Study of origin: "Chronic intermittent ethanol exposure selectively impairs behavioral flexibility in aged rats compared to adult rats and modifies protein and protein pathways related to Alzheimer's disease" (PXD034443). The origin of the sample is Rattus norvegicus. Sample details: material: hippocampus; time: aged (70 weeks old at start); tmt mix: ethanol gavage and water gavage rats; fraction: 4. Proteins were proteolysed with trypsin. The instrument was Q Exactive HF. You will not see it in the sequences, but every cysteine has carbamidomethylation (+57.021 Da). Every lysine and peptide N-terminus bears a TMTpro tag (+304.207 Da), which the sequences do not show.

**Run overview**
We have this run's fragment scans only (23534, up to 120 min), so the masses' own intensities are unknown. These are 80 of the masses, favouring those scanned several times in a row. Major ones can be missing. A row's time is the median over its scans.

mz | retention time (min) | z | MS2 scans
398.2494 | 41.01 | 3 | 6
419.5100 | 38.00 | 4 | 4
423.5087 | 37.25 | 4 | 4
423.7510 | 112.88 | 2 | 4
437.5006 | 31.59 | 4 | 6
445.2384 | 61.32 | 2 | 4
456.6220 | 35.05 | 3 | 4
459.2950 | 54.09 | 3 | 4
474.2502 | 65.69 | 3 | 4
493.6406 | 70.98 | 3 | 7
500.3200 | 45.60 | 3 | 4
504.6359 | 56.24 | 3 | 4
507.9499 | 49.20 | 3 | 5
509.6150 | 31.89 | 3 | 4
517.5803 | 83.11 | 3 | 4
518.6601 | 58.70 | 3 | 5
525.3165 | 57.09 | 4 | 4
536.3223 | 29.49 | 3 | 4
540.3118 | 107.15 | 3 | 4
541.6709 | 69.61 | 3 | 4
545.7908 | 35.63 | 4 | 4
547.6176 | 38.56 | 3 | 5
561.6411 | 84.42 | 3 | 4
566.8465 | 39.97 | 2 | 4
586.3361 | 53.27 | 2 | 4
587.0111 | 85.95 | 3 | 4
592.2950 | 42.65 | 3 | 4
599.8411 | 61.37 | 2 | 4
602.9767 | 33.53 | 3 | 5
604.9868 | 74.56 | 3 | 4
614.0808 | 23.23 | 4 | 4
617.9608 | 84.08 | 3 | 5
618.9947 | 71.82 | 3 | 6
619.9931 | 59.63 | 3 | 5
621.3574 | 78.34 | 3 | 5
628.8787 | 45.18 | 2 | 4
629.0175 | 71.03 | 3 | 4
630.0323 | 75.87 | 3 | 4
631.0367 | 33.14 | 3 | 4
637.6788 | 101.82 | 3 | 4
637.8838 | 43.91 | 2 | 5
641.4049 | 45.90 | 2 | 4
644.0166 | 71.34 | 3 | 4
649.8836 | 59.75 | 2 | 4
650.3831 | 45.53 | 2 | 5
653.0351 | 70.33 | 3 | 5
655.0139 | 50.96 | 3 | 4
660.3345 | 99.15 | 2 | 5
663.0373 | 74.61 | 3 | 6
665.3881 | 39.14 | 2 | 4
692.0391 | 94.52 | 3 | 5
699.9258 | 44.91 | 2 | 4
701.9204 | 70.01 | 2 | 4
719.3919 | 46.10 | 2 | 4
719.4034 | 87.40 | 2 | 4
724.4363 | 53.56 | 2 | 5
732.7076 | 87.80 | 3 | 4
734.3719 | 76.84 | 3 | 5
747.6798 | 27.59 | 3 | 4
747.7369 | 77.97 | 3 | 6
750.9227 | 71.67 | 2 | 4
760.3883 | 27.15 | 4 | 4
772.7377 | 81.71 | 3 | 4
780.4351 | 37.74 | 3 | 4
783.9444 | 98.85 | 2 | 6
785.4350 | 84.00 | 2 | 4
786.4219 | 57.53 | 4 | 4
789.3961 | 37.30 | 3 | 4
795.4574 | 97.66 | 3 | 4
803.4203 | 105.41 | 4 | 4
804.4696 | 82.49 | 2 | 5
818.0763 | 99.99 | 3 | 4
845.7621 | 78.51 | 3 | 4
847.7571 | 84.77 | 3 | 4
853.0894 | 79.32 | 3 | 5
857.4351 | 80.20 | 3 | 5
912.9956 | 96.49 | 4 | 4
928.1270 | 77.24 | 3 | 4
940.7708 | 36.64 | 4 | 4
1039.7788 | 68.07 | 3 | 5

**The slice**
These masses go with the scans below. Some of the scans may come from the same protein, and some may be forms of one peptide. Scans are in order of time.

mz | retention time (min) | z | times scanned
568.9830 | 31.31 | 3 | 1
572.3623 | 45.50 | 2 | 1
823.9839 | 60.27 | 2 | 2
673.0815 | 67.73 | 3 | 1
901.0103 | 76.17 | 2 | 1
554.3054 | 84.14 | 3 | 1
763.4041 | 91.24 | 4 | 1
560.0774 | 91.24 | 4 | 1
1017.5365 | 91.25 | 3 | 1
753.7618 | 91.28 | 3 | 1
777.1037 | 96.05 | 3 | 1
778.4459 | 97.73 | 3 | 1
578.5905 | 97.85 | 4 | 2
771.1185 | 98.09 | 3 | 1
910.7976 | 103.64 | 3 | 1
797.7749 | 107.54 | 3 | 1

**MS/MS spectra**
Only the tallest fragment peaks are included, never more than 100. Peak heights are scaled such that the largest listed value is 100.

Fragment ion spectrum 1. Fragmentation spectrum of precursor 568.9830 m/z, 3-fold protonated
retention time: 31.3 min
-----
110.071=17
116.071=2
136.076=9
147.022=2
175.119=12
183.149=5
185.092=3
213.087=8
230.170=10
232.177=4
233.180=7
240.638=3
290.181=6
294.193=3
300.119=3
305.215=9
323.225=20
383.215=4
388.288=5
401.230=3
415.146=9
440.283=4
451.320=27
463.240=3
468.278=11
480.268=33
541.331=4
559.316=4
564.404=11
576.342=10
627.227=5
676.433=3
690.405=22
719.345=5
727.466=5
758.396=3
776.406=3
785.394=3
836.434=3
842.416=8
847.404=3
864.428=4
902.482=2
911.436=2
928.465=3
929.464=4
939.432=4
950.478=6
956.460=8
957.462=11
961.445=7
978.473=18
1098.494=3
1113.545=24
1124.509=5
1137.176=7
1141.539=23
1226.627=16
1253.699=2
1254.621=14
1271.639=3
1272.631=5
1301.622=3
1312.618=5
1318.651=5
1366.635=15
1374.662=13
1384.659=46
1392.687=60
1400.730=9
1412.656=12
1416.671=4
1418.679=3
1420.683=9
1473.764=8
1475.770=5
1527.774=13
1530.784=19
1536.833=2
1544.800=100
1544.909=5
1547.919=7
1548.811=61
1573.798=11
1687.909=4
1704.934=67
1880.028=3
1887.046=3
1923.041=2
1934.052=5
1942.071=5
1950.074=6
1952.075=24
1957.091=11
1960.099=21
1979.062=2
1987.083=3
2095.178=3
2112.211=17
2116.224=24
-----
Ions assigned:
451.32  y1+
564.40  y2+
727.47  y3+
576.34  b2+
864.43  b4+
978.47  b5+
1141.54  b6+
1254.62  b7+
559.32  b2-NH3+
719.35  b3-NH3+
847.40  b4-NH3+
961.45  b5-NH3+
1124.51  b6-NH3+
836.43  a4+
950.48  a5+
1113.55  a6+
1226.63  a7+
1704.93  precursor+
136.08  immonium Y
305.22  cleaved tag
Top candidate: RDCQNYIK (confidence 90%)

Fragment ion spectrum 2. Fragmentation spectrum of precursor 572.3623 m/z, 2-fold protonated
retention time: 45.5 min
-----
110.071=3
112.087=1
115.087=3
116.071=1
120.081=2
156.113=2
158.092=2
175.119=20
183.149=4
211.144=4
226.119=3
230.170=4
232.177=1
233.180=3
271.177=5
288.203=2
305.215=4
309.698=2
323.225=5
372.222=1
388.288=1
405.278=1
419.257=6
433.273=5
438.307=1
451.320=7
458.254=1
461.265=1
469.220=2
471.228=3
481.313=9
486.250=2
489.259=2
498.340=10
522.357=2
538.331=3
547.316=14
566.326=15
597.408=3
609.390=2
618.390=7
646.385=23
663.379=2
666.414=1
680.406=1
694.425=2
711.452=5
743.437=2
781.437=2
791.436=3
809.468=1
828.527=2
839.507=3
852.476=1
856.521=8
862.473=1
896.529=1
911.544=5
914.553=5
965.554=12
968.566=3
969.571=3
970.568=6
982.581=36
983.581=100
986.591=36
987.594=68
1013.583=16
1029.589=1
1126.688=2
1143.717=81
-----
Ions assigned:
175.12  y1+
288.20  y2+
498.34  y4+
597.41  y5+
711.45  y6+
433.27  b1+
547.32  b2+
646.39  b3+
743.44  b4+
856.52  b5+
158.09  y1-NH3+
271.18  y2-NH3+
481.31  y4-NH3+
694.43  y6-NH3+
405.28  a1+
618.39  a3+
828.53  a5+
1143.72  precursor+
112.09  immonium R-NH3
305.22  cleaved tag
Top candidate: QNVPIIR (confidence 99%)

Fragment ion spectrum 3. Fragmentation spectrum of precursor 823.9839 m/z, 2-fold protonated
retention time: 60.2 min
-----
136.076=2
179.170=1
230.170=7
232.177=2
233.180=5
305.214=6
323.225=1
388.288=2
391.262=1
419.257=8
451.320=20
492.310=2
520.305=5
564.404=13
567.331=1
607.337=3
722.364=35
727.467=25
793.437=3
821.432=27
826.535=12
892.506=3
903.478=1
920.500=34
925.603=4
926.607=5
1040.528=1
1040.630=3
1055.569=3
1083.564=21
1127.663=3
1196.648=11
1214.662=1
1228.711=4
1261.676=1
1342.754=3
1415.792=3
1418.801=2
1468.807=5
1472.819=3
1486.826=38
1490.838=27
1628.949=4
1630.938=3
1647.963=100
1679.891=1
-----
Ions assigned:
451.32  y1+
564.40  y2+
727.47  y3+
826.54  y4+
925.60  y5+
1040.63  y6+
1127.66  y7+
1228.71  y8+
419.26  b1+
520.31  b2+
607.34  b3+
722.36  b4+
821.43  b5+
920.50  b6+
1083.56  b7+
1196.65  b8+
903.48  b6-NH3+
391.26  a1+
492.31  a2+
793.44  a5+
892.51  a6+
1055.57  a7+
136.08  immonium Y
305.21  cleaved tag
Top candidate: NTSDVVYLK (confidence 99%)

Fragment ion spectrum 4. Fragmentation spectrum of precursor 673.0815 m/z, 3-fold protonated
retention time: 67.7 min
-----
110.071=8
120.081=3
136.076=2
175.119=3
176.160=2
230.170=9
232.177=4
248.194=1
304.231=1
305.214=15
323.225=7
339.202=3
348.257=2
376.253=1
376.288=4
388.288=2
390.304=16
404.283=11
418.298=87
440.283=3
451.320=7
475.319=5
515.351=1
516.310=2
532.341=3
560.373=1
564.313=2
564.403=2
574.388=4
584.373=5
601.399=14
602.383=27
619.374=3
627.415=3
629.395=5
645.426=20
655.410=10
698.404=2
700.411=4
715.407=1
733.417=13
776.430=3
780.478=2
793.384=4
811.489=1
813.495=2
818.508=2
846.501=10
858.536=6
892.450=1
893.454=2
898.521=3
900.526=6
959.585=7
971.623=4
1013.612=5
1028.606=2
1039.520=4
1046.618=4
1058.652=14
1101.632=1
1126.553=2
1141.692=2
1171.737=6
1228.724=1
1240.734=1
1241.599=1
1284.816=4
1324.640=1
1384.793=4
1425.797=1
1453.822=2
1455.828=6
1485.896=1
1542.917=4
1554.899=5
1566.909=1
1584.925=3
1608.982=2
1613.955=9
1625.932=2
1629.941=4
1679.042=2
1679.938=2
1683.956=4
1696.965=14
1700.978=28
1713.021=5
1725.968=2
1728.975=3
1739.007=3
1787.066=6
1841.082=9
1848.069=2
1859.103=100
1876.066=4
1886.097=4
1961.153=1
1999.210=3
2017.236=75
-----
Ions assigned:
451.32  y1+
564.40  y2+
780.48  y4+
1485.90  y7+
418.30  b1+
532.34  b2+
1453.82  b7+
1566.91  b8+
390.30  a1+
2017.24  precursor+
305.21  cleaved tag
Top candidate: INKCLESIK (confidence 40%)

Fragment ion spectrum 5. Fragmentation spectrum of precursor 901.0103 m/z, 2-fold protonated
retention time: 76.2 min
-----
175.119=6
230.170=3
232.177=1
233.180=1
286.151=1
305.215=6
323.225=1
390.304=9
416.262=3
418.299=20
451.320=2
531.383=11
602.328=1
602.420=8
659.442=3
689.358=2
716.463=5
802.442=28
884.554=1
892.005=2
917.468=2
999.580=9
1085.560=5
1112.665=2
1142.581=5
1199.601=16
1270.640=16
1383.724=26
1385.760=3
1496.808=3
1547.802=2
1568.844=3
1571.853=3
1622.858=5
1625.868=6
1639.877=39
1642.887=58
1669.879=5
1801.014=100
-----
Ions assigned:
175.12  y1+
416.26  y3+
602.33  y5+
689.36  y6+
802.44  y7+
917.47  y8+
1085.56  y10+
1142.58  y11+
1199.60  y12+
1270.64  y13+
1383.72  y14+
418.30  b1+
531.38  b2+
602.42  b3+
659.44  b4+
716.46  b5+
884.55  b7+
999.58  b8+
1112.67  b9+
1385.76  b12+
286.15  y2-NH3+
390.30  a1+
892.01  precursor-H2O++
1801.01  precursor+
305.22  cleaved tag
Top candidate: ILAGGPADLSGELQR (confidence 99%)

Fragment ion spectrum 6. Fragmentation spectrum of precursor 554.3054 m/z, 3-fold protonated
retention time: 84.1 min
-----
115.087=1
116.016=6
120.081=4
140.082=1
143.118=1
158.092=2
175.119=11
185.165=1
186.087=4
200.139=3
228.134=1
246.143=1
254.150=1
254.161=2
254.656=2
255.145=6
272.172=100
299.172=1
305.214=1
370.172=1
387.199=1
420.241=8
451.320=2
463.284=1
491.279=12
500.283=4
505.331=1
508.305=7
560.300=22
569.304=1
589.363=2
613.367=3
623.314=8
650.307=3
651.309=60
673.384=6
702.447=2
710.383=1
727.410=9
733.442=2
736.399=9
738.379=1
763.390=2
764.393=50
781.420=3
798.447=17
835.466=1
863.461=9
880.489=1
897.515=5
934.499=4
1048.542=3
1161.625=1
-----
Ions assigned:
175.12  y1+
272.17  y2+
387.20  y3+
500.28  y4+
613.37  y5+
727.41  y6+
798.45  y7+
897.52  y8+
420.24  b1+
491.28  b2+
651.31  b3+
764.39  b4+
863.46  b5+
934.50  b6+
1048.54  b7+
1161.63  b8+
158.09  y1-NH3+
254.16  y2-H2O+
255.15  y2-NH3+
370.17  y3-NH3+
710.38  y6-NH3+
781.42  y7-NH3+
880.49  y8-NH3+
463.28  a2+
623.31  a3+
736.40  a4+
835.47  a5+
186.09  int(AN)
200.14  int(NI-CO)
228.13  int(NI)
299.17  int(ANI)
305.21  cleaved tag
Top candidate: DACLVANILDPR (confidence 99%)

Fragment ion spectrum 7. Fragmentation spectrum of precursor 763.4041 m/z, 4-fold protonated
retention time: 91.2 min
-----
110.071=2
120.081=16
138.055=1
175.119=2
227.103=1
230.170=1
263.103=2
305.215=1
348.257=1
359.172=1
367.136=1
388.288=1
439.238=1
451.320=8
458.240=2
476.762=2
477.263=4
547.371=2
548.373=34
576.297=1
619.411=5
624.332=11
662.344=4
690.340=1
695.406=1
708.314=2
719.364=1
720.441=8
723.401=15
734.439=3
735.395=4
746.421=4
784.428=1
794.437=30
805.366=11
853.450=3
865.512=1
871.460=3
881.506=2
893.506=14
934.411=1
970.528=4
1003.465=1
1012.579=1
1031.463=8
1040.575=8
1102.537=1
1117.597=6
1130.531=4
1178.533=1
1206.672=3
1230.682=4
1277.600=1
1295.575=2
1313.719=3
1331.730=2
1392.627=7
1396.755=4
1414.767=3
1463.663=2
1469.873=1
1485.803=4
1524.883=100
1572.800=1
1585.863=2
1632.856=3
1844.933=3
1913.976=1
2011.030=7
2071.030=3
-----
Ions assigned:
451.32  y1+
548.37  y2+
619.41  y3+
734.44  y4+
881.51  y5+
1206.67  y8+
1572.80  y11+
1913.98  y14+
2011.03  y15+
477.26  b2+
624.33  b3+
723.40  b4+
794.44  b5+
893.51  b6+
1040.58  b7+
1844.93  b14+
2071.03  b16+
695.41  a4+
865.51  a6+
1012.58  a7+
227.10  int(PE)
263.10  int(DF)
367.14  int(HND)
439.24  int(PPMI)
576.30  int(PPMIH)
690.34  int(PPMIHN)
708.31  int(PMIHND)
110.07  immonium H
120.08  immonium F
305.22  cleaved tag
Top candidate: GDFVAVFPPMIHNDPEVFDAPK (confidence 99%)

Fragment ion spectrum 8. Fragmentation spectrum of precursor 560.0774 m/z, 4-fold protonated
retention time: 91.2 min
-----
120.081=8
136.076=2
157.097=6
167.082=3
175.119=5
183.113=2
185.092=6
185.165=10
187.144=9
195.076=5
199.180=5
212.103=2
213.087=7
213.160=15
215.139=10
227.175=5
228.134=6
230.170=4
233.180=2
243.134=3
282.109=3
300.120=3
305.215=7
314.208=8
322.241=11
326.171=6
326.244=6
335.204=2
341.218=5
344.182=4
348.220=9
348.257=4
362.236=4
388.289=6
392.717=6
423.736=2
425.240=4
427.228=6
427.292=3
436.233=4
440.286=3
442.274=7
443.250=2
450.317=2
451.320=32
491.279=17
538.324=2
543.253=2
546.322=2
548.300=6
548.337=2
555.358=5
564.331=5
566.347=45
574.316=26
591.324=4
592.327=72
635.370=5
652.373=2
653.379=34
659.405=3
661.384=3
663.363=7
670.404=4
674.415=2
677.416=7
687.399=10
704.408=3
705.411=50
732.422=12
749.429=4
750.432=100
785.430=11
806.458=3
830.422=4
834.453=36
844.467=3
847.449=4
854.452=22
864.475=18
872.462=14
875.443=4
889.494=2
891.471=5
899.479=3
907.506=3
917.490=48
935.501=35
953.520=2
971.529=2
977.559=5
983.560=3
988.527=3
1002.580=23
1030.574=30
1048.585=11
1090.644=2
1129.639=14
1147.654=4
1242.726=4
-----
Ions assigned:
451.32  y1+
566.35  y2+
653.38  y3+
750.43  y4+
864.48  y5+
977.56  y6+
1090.64  y7+
362.24  b1+
491.28  b2+
592.33  b3+
705.41  b4+
834.45  b5+
935.50  b6+
1048.59  b7+
1147.65  b8+
548.34  y2-H2O+
635.37  y3-H2O+
732.42  y4-H2O+
847.45  y5-NH3+
423.74  y5-H2O++
574.32  b3-H2O+
687.40  b4-H2O+
917.49  b6-H2O+
1030.57  b7-H2O+
1129.64  b8-H2O+
1242.73  b9-H2O+
564.33  a3+
677.42  a4+
806.46  a5+
907.51  a6+
157.10  int(PS-CO)
167.08  int(PS-H2O)
185.09  int(PS)
185.17  int(LV-CO)
187.14  int(TL-CO)
199.18  int(LL-CO)
212.10  int(NP)
213.16  int(LV)
215.14  int(TL)
227.18  int(LL)
228.13  int(LN)
243.13  int(LE)
282.11  int(PSD-H2O)
300.12  int(PSD)
314.21  int(TLV)
326.17  int(ETL-H2O)
326.24  int(LVL)
341.22  int(LLN)
344.18  int(ETL)
427.29  int(TLVL)
440.29  int(VLLN)
443.25  int(ETLV)
305.22  cleaved tag
Top candidate: GETLETLVLLNPSDK (confidence 99%)

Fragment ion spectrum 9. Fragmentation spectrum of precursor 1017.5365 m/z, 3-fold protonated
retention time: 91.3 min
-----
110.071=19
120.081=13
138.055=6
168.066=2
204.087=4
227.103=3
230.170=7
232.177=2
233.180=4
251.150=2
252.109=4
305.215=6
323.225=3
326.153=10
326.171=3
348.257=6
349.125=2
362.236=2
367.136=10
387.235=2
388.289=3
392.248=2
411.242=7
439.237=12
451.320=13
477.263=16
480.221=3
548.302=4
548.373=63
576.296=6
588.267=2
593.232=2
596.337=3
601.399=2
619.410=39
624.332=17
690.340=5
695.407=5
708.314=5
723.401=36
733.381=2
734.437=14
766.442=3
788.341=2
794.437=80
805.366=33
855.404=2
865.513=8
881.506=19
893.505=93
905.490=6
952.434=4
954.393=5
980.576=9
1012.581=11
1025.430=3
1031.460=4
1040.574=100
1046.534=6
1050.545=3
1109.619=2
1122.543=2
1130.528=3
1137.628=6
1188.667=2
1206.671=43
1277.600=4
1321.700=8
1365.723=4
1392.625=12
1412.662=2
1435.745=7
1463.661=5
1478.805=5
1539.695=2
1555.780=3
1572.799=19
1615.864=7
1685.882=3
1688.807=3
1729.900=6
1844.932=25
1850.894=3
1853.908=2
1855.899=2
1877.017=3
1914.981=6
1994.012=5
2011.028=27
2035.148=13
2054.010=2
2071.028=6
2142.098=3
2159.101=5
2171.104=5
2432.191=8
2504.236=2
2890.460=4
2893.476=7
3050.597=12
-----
Same neutral mass as scan 7, at another charge and at about the same time. Recurring here: scan 7's y1+, y2+, y3+, y4+, y5+, y8+, y11+ and y15+.
Ions assigned:
451.32  y1+
548.37  y2+
619.41  y3+
734.44  y4+
881.51  y5+
980.58  y6+
1109.62  y7+
1206.67  y8+
1321.70  y9+
1435.75  y10+
1572.80  y11+
1685.88  y12+
2011.03  y15+
362.24  b1+
477.26  b2+
624.33  b3+
723.40  b4+
794.44  b5+
893.51  b6+
1040.57  b7+
1137.63  b8+
1365.72  b10+
1478.81  b11+
1615.86  b12+
1729.90  b13+
1844.93  b14+
2071.03  b16+
2432.19  b19+
601.40  y3-H2O+
1188.67  y8-H2O+
1555.78  y11-NH3+
1994.01  y15-NH3+
2054.01  b16-NH3+
596.34  a3+
695.41  a4+
766.44  a5+
865.51  a6+
1012.58  a7+
3050.60  precursor+
227.10  int(PE)
251.15  int(IH)
252.11  int(HN)
326.15  int(PPM)
326.17  int(PEV)
367.14  int(HND)
439.24  int(PPMI)
480.22  int(IHND)
576.30  int(PPMIH)
588.27  int(PEVFD)
690.34  int(PPMIHN)
708.31  int(PMIHND)
110.07  immonium H
120.08  immonium F
305.22  cleaved tag
Top candidate: GDFVAVFPPMIHNDPEVFDAPK (confidence 99%)

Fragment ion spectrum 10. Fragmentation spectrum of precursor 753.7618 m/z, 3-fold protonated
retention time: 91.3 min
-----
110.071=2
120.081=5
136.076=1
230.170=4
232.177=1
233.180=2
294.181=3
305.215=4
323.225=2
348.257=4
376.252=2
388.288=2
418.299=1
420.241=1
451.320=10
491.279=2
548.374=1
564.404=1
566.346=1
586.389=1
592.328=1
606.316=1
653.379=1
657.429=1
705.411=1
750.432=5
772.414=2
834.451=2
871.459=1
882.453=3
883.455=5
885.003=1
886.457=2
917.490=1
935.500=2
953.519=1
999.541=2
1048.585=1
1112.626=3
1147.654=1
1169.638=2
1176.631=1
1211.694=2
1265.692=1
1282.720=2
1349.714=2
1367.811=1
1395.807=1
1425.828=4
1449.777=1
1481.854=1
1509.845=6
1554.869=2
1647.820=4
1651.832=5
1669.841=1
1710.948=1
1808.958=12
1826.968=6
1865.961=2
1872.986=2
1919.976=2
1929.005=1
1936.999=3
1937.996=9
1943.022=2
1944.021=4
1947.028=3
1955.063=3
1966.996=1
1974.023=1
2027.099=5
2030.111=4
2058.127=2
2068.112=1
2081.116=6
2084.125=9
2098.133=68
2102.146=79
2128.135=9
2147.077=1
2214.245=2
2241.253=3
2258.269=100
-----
Ions assigned: no ion series assigned
Top candidate: no confident match

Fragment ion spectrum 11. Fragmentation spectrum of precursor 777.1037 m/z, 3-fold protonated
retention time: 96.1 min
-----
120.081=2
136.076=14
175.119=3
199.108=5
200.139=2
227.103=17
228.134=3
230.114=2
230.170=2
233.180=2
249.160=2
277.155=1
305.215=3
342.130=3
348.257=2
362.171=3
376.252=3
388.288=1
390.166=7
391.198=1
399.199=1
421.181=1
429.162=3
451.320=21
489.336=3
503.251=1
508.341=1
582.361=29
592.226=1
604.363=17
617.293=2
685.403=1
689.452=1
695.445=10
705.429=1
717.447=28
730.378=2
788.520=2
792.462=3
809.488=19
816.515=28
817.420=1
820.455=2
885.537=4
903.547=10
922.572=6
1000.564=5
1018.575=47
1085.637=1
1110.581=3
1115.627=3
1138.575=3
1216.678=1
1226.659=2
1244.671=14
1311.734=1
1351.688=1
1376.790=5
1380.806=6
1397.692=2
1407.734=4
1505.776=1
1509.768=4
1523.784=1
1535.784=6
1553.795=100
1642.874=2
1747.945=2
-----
Ions assigned:
451.32  y1+
582.36  y2+
695.45  y3+
809.49  y4+
922.57  y5+
1085.64  y6+
1311.73  y8+
376.25  b1+
489.34  b2+
604.36  b3+
717.45  b4+
816.52  b5+
903.55  b6+
1018.58  b7+
1115.63  b8+
1244.67  b9+
1407.73  b10+
1747.95  b13+
792.46  y4-NH3+
885.54  b6-H2O+
1000.56  b7-H2O+
1226.66  b9-H2O+
348.26  a1+
689.45  a4+
788.52  a5+
1216.68  a9+
199.11  int(PE-CO)
200.14  int(IN-CO)
227.10  int(PE)
228.13  int(IN)
249.16  int(YI-CO)
277.16  int(YI)
342.13  int(DPE)
390.17  int(PEY)
391.20  int(YIN)
429.16  int(SDPE)
503.25  int(PEYI)
617.29  int(PEYIN)
730.38  int(PEYINL)
136.08  immonium Y
305.22  cleaved tag
Top candidate: ALDLVSDPEYINLMK (confidence 99%)

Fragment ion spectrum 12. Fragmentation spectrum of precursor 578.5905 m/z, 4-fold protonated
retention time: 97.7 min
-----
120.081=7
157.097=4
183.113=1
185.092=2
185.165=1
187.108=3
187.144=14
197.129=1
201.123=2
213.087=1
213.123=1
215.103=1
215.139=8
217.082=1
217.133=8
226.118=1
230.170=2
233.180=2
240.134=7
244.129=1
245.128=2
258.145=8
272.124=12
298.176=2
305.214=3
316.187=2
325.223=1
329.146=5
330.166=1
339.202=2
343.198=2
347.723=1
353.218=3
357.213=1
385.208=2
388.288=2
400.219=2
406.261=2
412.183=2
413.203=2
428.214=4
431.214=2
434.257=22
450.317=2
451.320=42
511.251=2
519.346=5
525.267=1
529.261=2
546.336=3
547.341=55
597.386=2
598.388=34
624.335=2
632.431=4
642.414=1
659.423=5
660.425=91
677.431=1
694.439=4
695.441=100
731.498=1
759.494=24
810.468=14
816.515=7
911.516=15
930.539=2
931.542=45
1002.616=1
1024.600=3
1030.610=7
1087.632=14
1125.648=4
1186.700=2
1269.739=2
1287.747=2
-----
Ions assigned:
451.32  y1+
598.39  y2+
695.44  y3+
810.47  y4+
911.52  y5+
1024.60  y6+
1125.65  y7+
434.26  b1+
547.34  b2+
660.43  b3+
759.49  b4+
816.52  b5+
931.54  b6+
1030.61  b7+
1087.63  b8+
1186.70  b9+
1287.75  b10+
677.43  y3-H2O+
930.54  y15-H2O++
642.41  b3-H2O+
1269.74  b10-H2O+
406.26  a1+
519.35  a2+
632.43  a3+
731.50  a4+
1002.62  a7+
157.10  int(VG)
183.11  int(VT-H2O)
185.09  int(DP-CO)
187.11  int(DV-CO)
187.14  int(TI-CO)
197.13  int(TI-H2O)
201.12  int(VT)
213.09  int(DP)
215.10  int(DV)
215.14  int(TI)
217.08  int(TD)
217.13  int(PF-CO)
240.13  int(GVT-H2O)
245.13  int(PF)
258.15  int(GVT)
272.12  int(VGD)
298.18  int(TIT-H2O)
316.19  int(TIT)
329.15  int(GDVG)
330.17  int(ITD)
357.21  int(VGVT)
385.21  int(LVGD)
431.21  int(TITD)
120.08  immonium F
305.21  cleaved tag
Top candidate: EILVGDVGVTITDPFK (confidence 99%)

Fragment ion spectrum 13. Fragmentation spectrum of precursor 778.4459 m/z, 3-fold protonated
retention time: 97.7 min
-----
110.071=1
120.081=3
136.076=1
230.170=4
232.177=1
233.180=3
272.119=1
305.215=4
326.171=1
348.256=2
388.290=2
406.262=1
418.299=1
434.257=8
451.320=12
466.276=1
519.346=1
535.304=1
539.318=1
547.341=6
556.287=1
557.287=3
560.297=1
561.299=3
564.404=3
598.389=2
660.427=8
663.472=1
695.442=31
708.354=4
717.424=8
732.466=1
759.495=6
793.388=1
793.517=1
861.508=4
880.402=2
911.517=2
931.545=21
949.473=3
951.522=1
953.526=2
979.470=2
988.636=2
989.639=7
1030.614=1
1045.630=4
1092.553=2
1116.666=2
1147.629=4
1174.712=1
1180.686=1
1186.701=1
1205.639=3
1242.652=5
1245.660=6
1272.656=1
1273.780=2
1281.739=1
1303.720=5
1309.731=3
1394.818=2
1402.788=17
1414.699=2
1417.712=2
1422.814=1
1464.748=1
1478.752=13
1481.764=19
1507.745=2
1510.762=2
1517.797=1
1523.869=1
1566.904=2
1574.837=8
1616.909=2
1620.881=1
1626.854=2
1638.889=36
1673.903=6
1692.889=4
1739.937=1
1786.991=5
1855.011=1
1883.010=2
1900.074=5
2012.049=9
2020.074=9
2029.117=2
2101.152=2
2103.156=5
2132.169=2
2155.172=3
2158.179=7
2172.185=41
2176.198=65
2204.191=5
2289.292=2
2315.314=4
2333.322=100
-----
Ions assigned: no ion series assigned
Top candidate: not identified

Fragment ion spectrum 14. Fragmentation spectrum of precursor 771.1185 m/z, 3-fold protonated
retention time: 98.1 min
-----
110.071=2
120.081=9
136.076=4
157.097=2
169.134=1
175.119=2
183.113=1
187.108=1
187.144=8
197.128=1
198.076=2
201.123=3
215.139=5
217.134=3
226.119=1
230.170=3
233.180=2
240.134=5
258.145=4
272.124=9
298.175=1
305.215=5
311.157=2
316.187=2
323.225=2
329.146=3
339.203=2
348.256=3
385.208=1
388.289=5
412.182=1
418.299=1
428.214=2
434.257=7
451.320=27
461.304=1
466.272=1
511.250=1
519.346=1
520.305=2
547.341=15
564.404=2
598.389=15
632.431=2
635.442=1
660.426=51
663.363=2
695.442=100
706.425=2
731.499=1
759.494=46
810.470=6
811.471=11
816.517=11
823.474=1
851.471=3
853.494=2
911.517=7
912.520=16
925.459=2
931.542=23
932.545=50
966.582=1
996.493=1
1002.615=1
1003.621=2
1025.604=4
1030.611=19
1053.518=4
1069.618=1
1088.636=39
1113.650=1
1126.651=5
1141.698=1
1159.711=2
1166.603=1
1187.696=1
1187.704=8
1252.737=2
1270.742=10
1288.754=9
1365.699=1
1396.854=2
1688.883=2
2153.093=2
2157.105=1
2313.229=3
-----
The same neutral mass as scan 12, at another charge and at about the same time. The peaks in common include that scan's b5+, b6+, b7+, y1+, y2+, y3+, y4+ and y5+.
Ions assigned:
451.32  y1+
598.39  y2+
695.44  y3+
810.47  y4+
911.52  y5+
434.26  b1+
547.34  b2+
660.43  b3+
759.49  b4+
816.52  b5+
931.54  b6+
1030.61  b7+
1069.62  b8-H2O+
519.35  a2+
632.43  a3+
731.50  a4+
1002.62  a7+
157.10  int(VG)
183.11  int(VT-H2O)
187.14  int(TI-CO)
197.13  int(TI-H2O)
201.12  int(VT)
215.14  int(TI)
240.13  int(GVT-H2O)
258.15  int(GVT)
272.12  int(VGD)
298.18  int(TIT-H2O)
316.19  int(TIT)
329.15  int(GDVG)
385.21  int(LVGD)
120.08  immonium F
305.22  cleaved tag
Top candidate: EILVGDVGVTITDPFK (confidence 99%)

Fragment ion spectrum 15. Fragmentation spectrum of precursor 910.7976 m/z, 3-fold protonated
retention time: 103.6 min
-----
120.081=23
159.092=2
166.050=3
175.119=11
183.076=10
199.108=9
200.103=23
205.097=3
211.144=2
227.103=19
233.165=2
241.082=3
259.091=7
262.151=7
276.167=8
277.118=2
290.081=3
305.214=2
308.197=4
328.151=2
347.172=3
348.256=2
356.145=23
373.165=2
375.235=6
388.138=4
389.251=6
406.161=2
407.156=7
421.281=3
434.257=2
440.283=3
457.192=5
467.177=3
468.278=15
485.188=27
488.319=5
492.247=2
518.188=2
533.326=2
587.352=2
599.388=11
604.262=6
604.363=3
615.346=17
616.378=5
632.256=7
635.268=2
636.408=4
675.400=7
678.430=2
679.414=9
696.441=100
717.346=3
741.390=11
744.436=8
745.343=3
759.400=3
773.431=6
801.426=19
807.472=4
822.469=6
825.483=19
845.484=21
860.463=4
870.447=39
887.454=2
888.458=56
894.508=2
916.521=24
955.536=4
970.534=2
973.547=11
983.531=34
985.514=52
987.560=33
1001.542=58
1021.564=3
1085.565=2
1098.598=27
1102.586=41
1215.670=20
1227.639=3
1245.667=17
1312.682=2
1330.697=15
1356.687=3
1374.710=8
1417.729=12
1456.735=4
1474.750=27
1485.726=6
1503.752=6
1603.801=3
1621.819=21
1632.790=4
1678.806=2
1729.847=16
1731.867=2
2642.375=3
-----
Ions assigned:
175.12  y1+
276.17  y2+
389.25  y3+
599.39  y5+
696.44  y6+
825.48  y7+
985.51  y8+
1245.67  y10+
1374.71  y11+
1503.75  y12+
1729.85  y14+
468.28  b1+
615.35  b2+
801.43  b3+
888.46  b4+
1001.54  b5+
1098.60  b6+
1227.64  b7+
1356.69  b8+
1485.73  b9+
1632.79  b10+
678.43  y6-H2O+
679.41  y6-NH3+
807.47  y7-H2O+
870.45  b4-H2O+
983.53  b5-H2O+
440.28  a1+
587.35  a2+
773.43  a3+
860.46  a4+
973.55  a5+
199.11  int(PE-CO)
211.14  int(IP)
227.10  int(PE)
241.08  int(EE-H2O)
259.09  int(EE)
277.12  int(EF)
290.08  int(CE)
308.20  int(PPL)
356.15  int(PEE)
388.14  int(EEE)
406.16  int(EEF)
421.28  int(PPLI)
485.19  int(PEEE)
632.26  int(PEEEF)
745.34  int(PEEEFL)
120.08  immonium F
159.09  immonium W
305.21  cleaved tag
Top candidate: YFWSIPEEEFLCEPPLITR (confidence 99%)

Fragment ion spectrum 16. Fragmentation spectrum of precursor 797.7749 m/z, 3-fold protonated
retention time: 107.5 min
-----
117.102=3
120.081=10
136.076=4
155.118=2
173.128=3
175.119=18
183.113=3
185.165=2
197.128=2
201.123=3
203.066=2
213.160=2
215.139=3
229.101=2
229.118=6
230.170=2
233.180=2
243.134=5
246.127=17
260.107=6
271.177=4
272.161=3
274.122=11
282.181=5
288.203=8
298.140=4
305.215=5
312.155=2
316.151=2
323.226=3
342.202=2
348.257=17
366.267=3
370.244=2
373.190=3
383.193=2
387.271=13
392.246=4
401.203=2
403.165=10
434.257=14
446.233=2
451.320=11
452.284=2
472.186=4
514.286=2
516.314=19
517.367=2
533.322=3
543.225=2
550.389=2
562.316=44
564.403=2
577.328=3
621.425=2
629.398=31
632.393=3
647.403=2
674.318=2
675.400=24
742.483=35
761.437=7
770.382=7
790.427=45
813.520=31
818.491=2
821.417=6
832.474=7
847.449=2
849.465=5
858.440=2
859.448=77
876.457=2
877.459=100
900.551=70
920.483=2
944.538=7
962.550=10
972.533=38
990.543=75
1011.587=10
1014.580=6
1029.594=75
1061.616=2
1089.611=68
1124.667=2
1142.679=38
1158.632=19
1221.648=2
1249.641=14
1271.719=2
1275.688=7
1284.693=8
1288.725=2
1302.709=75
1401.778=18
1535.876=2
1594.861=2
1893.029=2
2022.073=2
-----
Ions assigned:
175.12  y1+
288.20  y2+
387.27  y3+
516.31  y4+
629.40  y5+
742.48  y6+
813.52  y7+
900.55  y8+
1029.59  y9+
1142.68  y10+
1302.71  y11+
1401.78  y12+
434.26  b1+
562.32  b2+
675.40  b3+
790.43  b4+
877.46  b5+
990.54  b6+
1089.61  b7+
1249.64  b8+
271.18  y2-NH3+
370.24  y3-NH3+
1011.59  y9-H2O+
1124.67  y10-H2O+
1284.69  y11-H2O+
859.45  b5-H2O+
972.53  b6-H2O+
647.40  a3+
849.47  a5+
962.55  a6+
1061.62  a7+
1221.65  a8+
173.13  int(SL-CO)
183.11  int(SL-H2O)
185.17  int(LV-CO)
201.12  int(SL)
203.07  int(DS)
213.16  int(LV)
215.14  int(LE-CO)
229.12  int(LD)
243.13  int(LE)
246.13  int(CL-CO)
260.11  int(VC)
272.16  int(SAI)
274.12  int(CL)
298.14  int(LDS-H2O)
316.15  int(LDS)
342.20  int(LEV)
373.19  int(LVC)
401.20  int(LESA)
403.17  int(CLE)
305.22  cleaved tag
Top candidate: EQLDSLVCLESAILEVLR (confidence 99%)

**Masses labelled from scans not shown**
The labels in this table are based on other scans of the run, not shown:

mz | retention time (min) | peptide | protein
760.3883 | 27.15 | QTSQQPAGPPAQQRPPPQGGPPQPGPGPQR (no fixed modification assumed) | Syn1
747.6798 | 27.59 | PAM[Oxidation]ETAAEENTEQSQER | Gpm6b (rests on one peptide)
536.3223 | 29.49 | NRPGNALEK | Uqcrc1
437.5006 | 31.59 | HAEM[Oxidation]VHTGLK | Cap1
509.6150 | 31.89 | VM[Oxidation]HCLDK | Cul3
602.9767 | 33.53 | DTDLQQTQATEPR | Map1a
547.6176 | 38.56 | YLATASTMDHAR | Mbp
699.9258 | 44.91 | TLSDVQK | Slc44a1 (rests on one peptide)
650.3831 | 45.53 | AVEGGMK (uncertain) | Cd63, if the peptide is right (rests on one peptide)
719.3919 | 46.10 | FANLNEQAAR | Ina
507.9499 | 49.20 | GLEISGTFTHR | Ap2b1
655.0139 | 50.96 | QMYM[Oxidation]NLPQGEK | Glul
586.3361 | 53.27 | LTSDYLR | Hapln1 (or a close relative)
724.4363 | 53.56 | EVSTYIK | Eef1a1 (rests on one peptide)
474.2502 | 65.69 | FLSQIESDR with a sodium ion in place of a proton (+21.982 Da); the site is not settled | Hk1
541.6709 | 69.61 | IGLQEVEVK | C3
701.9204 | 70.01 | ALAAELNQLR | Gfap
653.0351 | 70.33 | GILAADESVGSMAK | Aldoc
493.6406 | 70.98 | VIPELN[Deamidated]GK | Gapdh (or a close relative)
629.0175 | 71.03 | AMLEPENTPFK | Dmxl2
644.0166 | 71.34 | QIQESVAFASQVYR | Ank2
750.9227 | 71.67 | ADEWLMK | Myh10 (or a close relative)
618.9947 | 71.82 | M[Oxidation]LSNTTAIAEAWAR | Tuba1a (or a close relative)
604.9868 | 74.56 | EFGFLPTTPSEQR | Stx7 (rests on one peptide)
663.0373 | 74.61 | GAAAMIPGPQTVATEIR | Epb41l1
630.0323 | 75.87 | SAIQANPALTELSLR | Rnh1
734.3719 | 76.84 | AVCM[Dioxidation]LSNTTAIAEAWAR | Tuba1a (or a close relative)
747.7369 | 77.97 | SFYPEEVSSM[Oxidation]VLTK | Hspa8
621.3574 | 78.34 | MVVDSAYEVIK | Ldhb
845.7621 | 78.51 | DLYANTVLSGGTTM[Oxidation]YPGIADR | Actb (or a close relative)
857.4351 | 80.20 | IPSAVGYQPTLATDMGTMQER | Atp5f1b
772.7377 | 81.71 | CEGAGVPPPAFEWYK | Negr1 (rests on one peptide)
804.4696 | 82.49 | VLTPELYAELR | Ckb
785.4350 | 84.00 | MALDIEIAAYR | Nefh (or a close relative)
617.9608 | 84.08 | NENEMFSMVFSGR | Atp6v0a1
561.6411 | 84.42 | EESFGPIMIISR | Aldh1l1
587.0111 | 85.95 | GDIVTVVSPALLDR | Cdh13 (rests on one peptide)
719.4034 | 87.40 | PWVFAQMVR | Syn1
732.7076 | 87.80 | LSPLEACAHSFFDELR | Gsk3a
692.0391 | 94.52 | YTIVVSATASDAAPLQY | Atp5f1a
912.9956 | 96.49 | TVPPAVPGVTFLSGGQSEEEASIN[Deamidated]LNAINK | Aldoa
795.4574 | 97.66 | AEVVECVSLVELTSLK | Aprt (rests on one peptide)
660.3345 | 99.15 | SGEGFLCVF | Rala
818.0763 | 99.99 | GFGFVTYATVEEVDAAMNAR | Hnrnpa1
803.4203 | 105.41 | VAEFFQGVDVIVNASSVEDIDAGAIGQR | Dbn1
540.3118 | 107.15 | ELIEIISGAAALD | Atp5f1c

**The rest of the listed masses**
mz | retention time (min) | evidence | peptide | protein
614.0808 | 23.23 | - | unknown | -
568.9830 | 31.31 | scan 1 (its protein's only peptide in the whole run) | RDCQNYIK | Sema4b (rests on one peptide)
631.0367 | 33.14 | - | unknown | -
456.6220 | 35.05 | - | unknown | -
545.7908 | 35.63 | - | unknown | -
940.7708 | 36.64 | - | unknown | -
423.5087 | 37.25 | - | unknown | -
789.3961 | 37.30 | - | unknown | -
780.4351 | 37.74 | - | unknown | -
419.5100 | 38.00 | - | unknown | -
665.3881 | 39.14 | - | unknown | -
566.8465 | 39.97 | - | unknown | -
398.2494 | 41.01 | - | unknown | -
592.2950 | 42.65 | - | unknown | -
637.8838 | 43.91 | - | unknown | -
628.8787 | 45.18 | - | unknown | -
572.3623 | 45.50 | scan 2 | QNVPIIR | Vps53
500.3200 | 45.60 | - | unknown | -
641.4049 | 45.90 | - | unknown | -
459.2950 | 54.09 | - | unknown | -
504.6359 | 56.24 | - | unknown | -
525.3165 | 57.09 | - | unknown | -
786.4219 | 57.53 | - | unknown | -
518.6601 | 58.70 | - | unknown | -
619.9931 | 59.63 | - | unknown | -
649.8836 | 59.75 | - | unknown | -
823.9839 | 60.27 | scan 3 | NTSDVVYLK | Dlg2
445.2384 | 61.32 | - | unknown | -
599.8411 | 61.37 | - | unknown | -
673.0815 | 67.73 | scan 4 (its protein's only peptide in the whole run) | INKCLESIK (only a guess) | Six6os1, if the peptide is right (rests on one peptide)
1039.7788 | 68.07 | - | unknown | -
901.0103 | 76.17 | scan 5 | ILAGGPADLSGELQR | Dlg2
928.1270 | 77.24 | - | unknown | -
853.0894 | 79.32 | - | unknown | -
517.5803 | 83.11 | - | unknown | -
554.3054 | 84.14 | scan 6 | DACLVANILDPR | Vps53
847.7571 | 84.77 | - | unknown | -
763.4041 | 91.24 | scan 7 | GDFVAVFPPMIHNDPEVFDAPK | Cyp7b1
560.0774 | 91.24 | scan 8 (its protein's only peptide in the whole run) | GETLETLVLLNPSDK | Map1s (rests on one peptide)
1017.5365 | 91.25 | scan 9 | GDFVAVFPPMIHNDPEVFDAPK | Cyp7b1
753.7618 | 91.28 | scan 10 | unknown | -
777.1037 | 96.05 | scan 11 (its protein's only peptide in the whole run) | ALDLVSDPEYINLMK | Mindy3 (rests on one peptide)
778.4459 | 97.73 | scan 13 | unknown | -
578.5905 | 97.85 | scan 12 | EILVGDVGVTITDPFK | Dstn
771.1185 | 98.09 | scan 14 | EILVGDVGVTITDPFK | Dstn
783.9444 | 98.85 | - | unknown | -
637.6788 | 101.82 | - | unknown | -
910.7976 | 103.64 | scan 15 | YFWSIPEEEFLCEPPLITR | Lrfn1 (or a close relative)
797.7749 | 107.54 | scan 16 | EQLDSLVCLESAILEVLR | Cyp7b1
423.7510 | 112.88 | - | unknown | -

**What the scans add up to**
- Scans 2 and 6: 2 peptides of Vacuolar protein sorting-associated protein 53 homolog (Vps53, A6HGU5). These scans cover residues 240-251 and 647-653 of its 832 residues.
- Scans 3 and 5: 2 peptides of Disks large homolog 2 (Dlg2, Q63622). These scans cover residues 267-275 and 449-463 of its 852 residues.
- Scans 7, 9 and 16: 2 peptides of 25-hydroxycholesterol 7-alpha-hydroxylase (Cyp7b1, Q63688). These scans cover residues 249-266 and 295-316 of its 414 residues.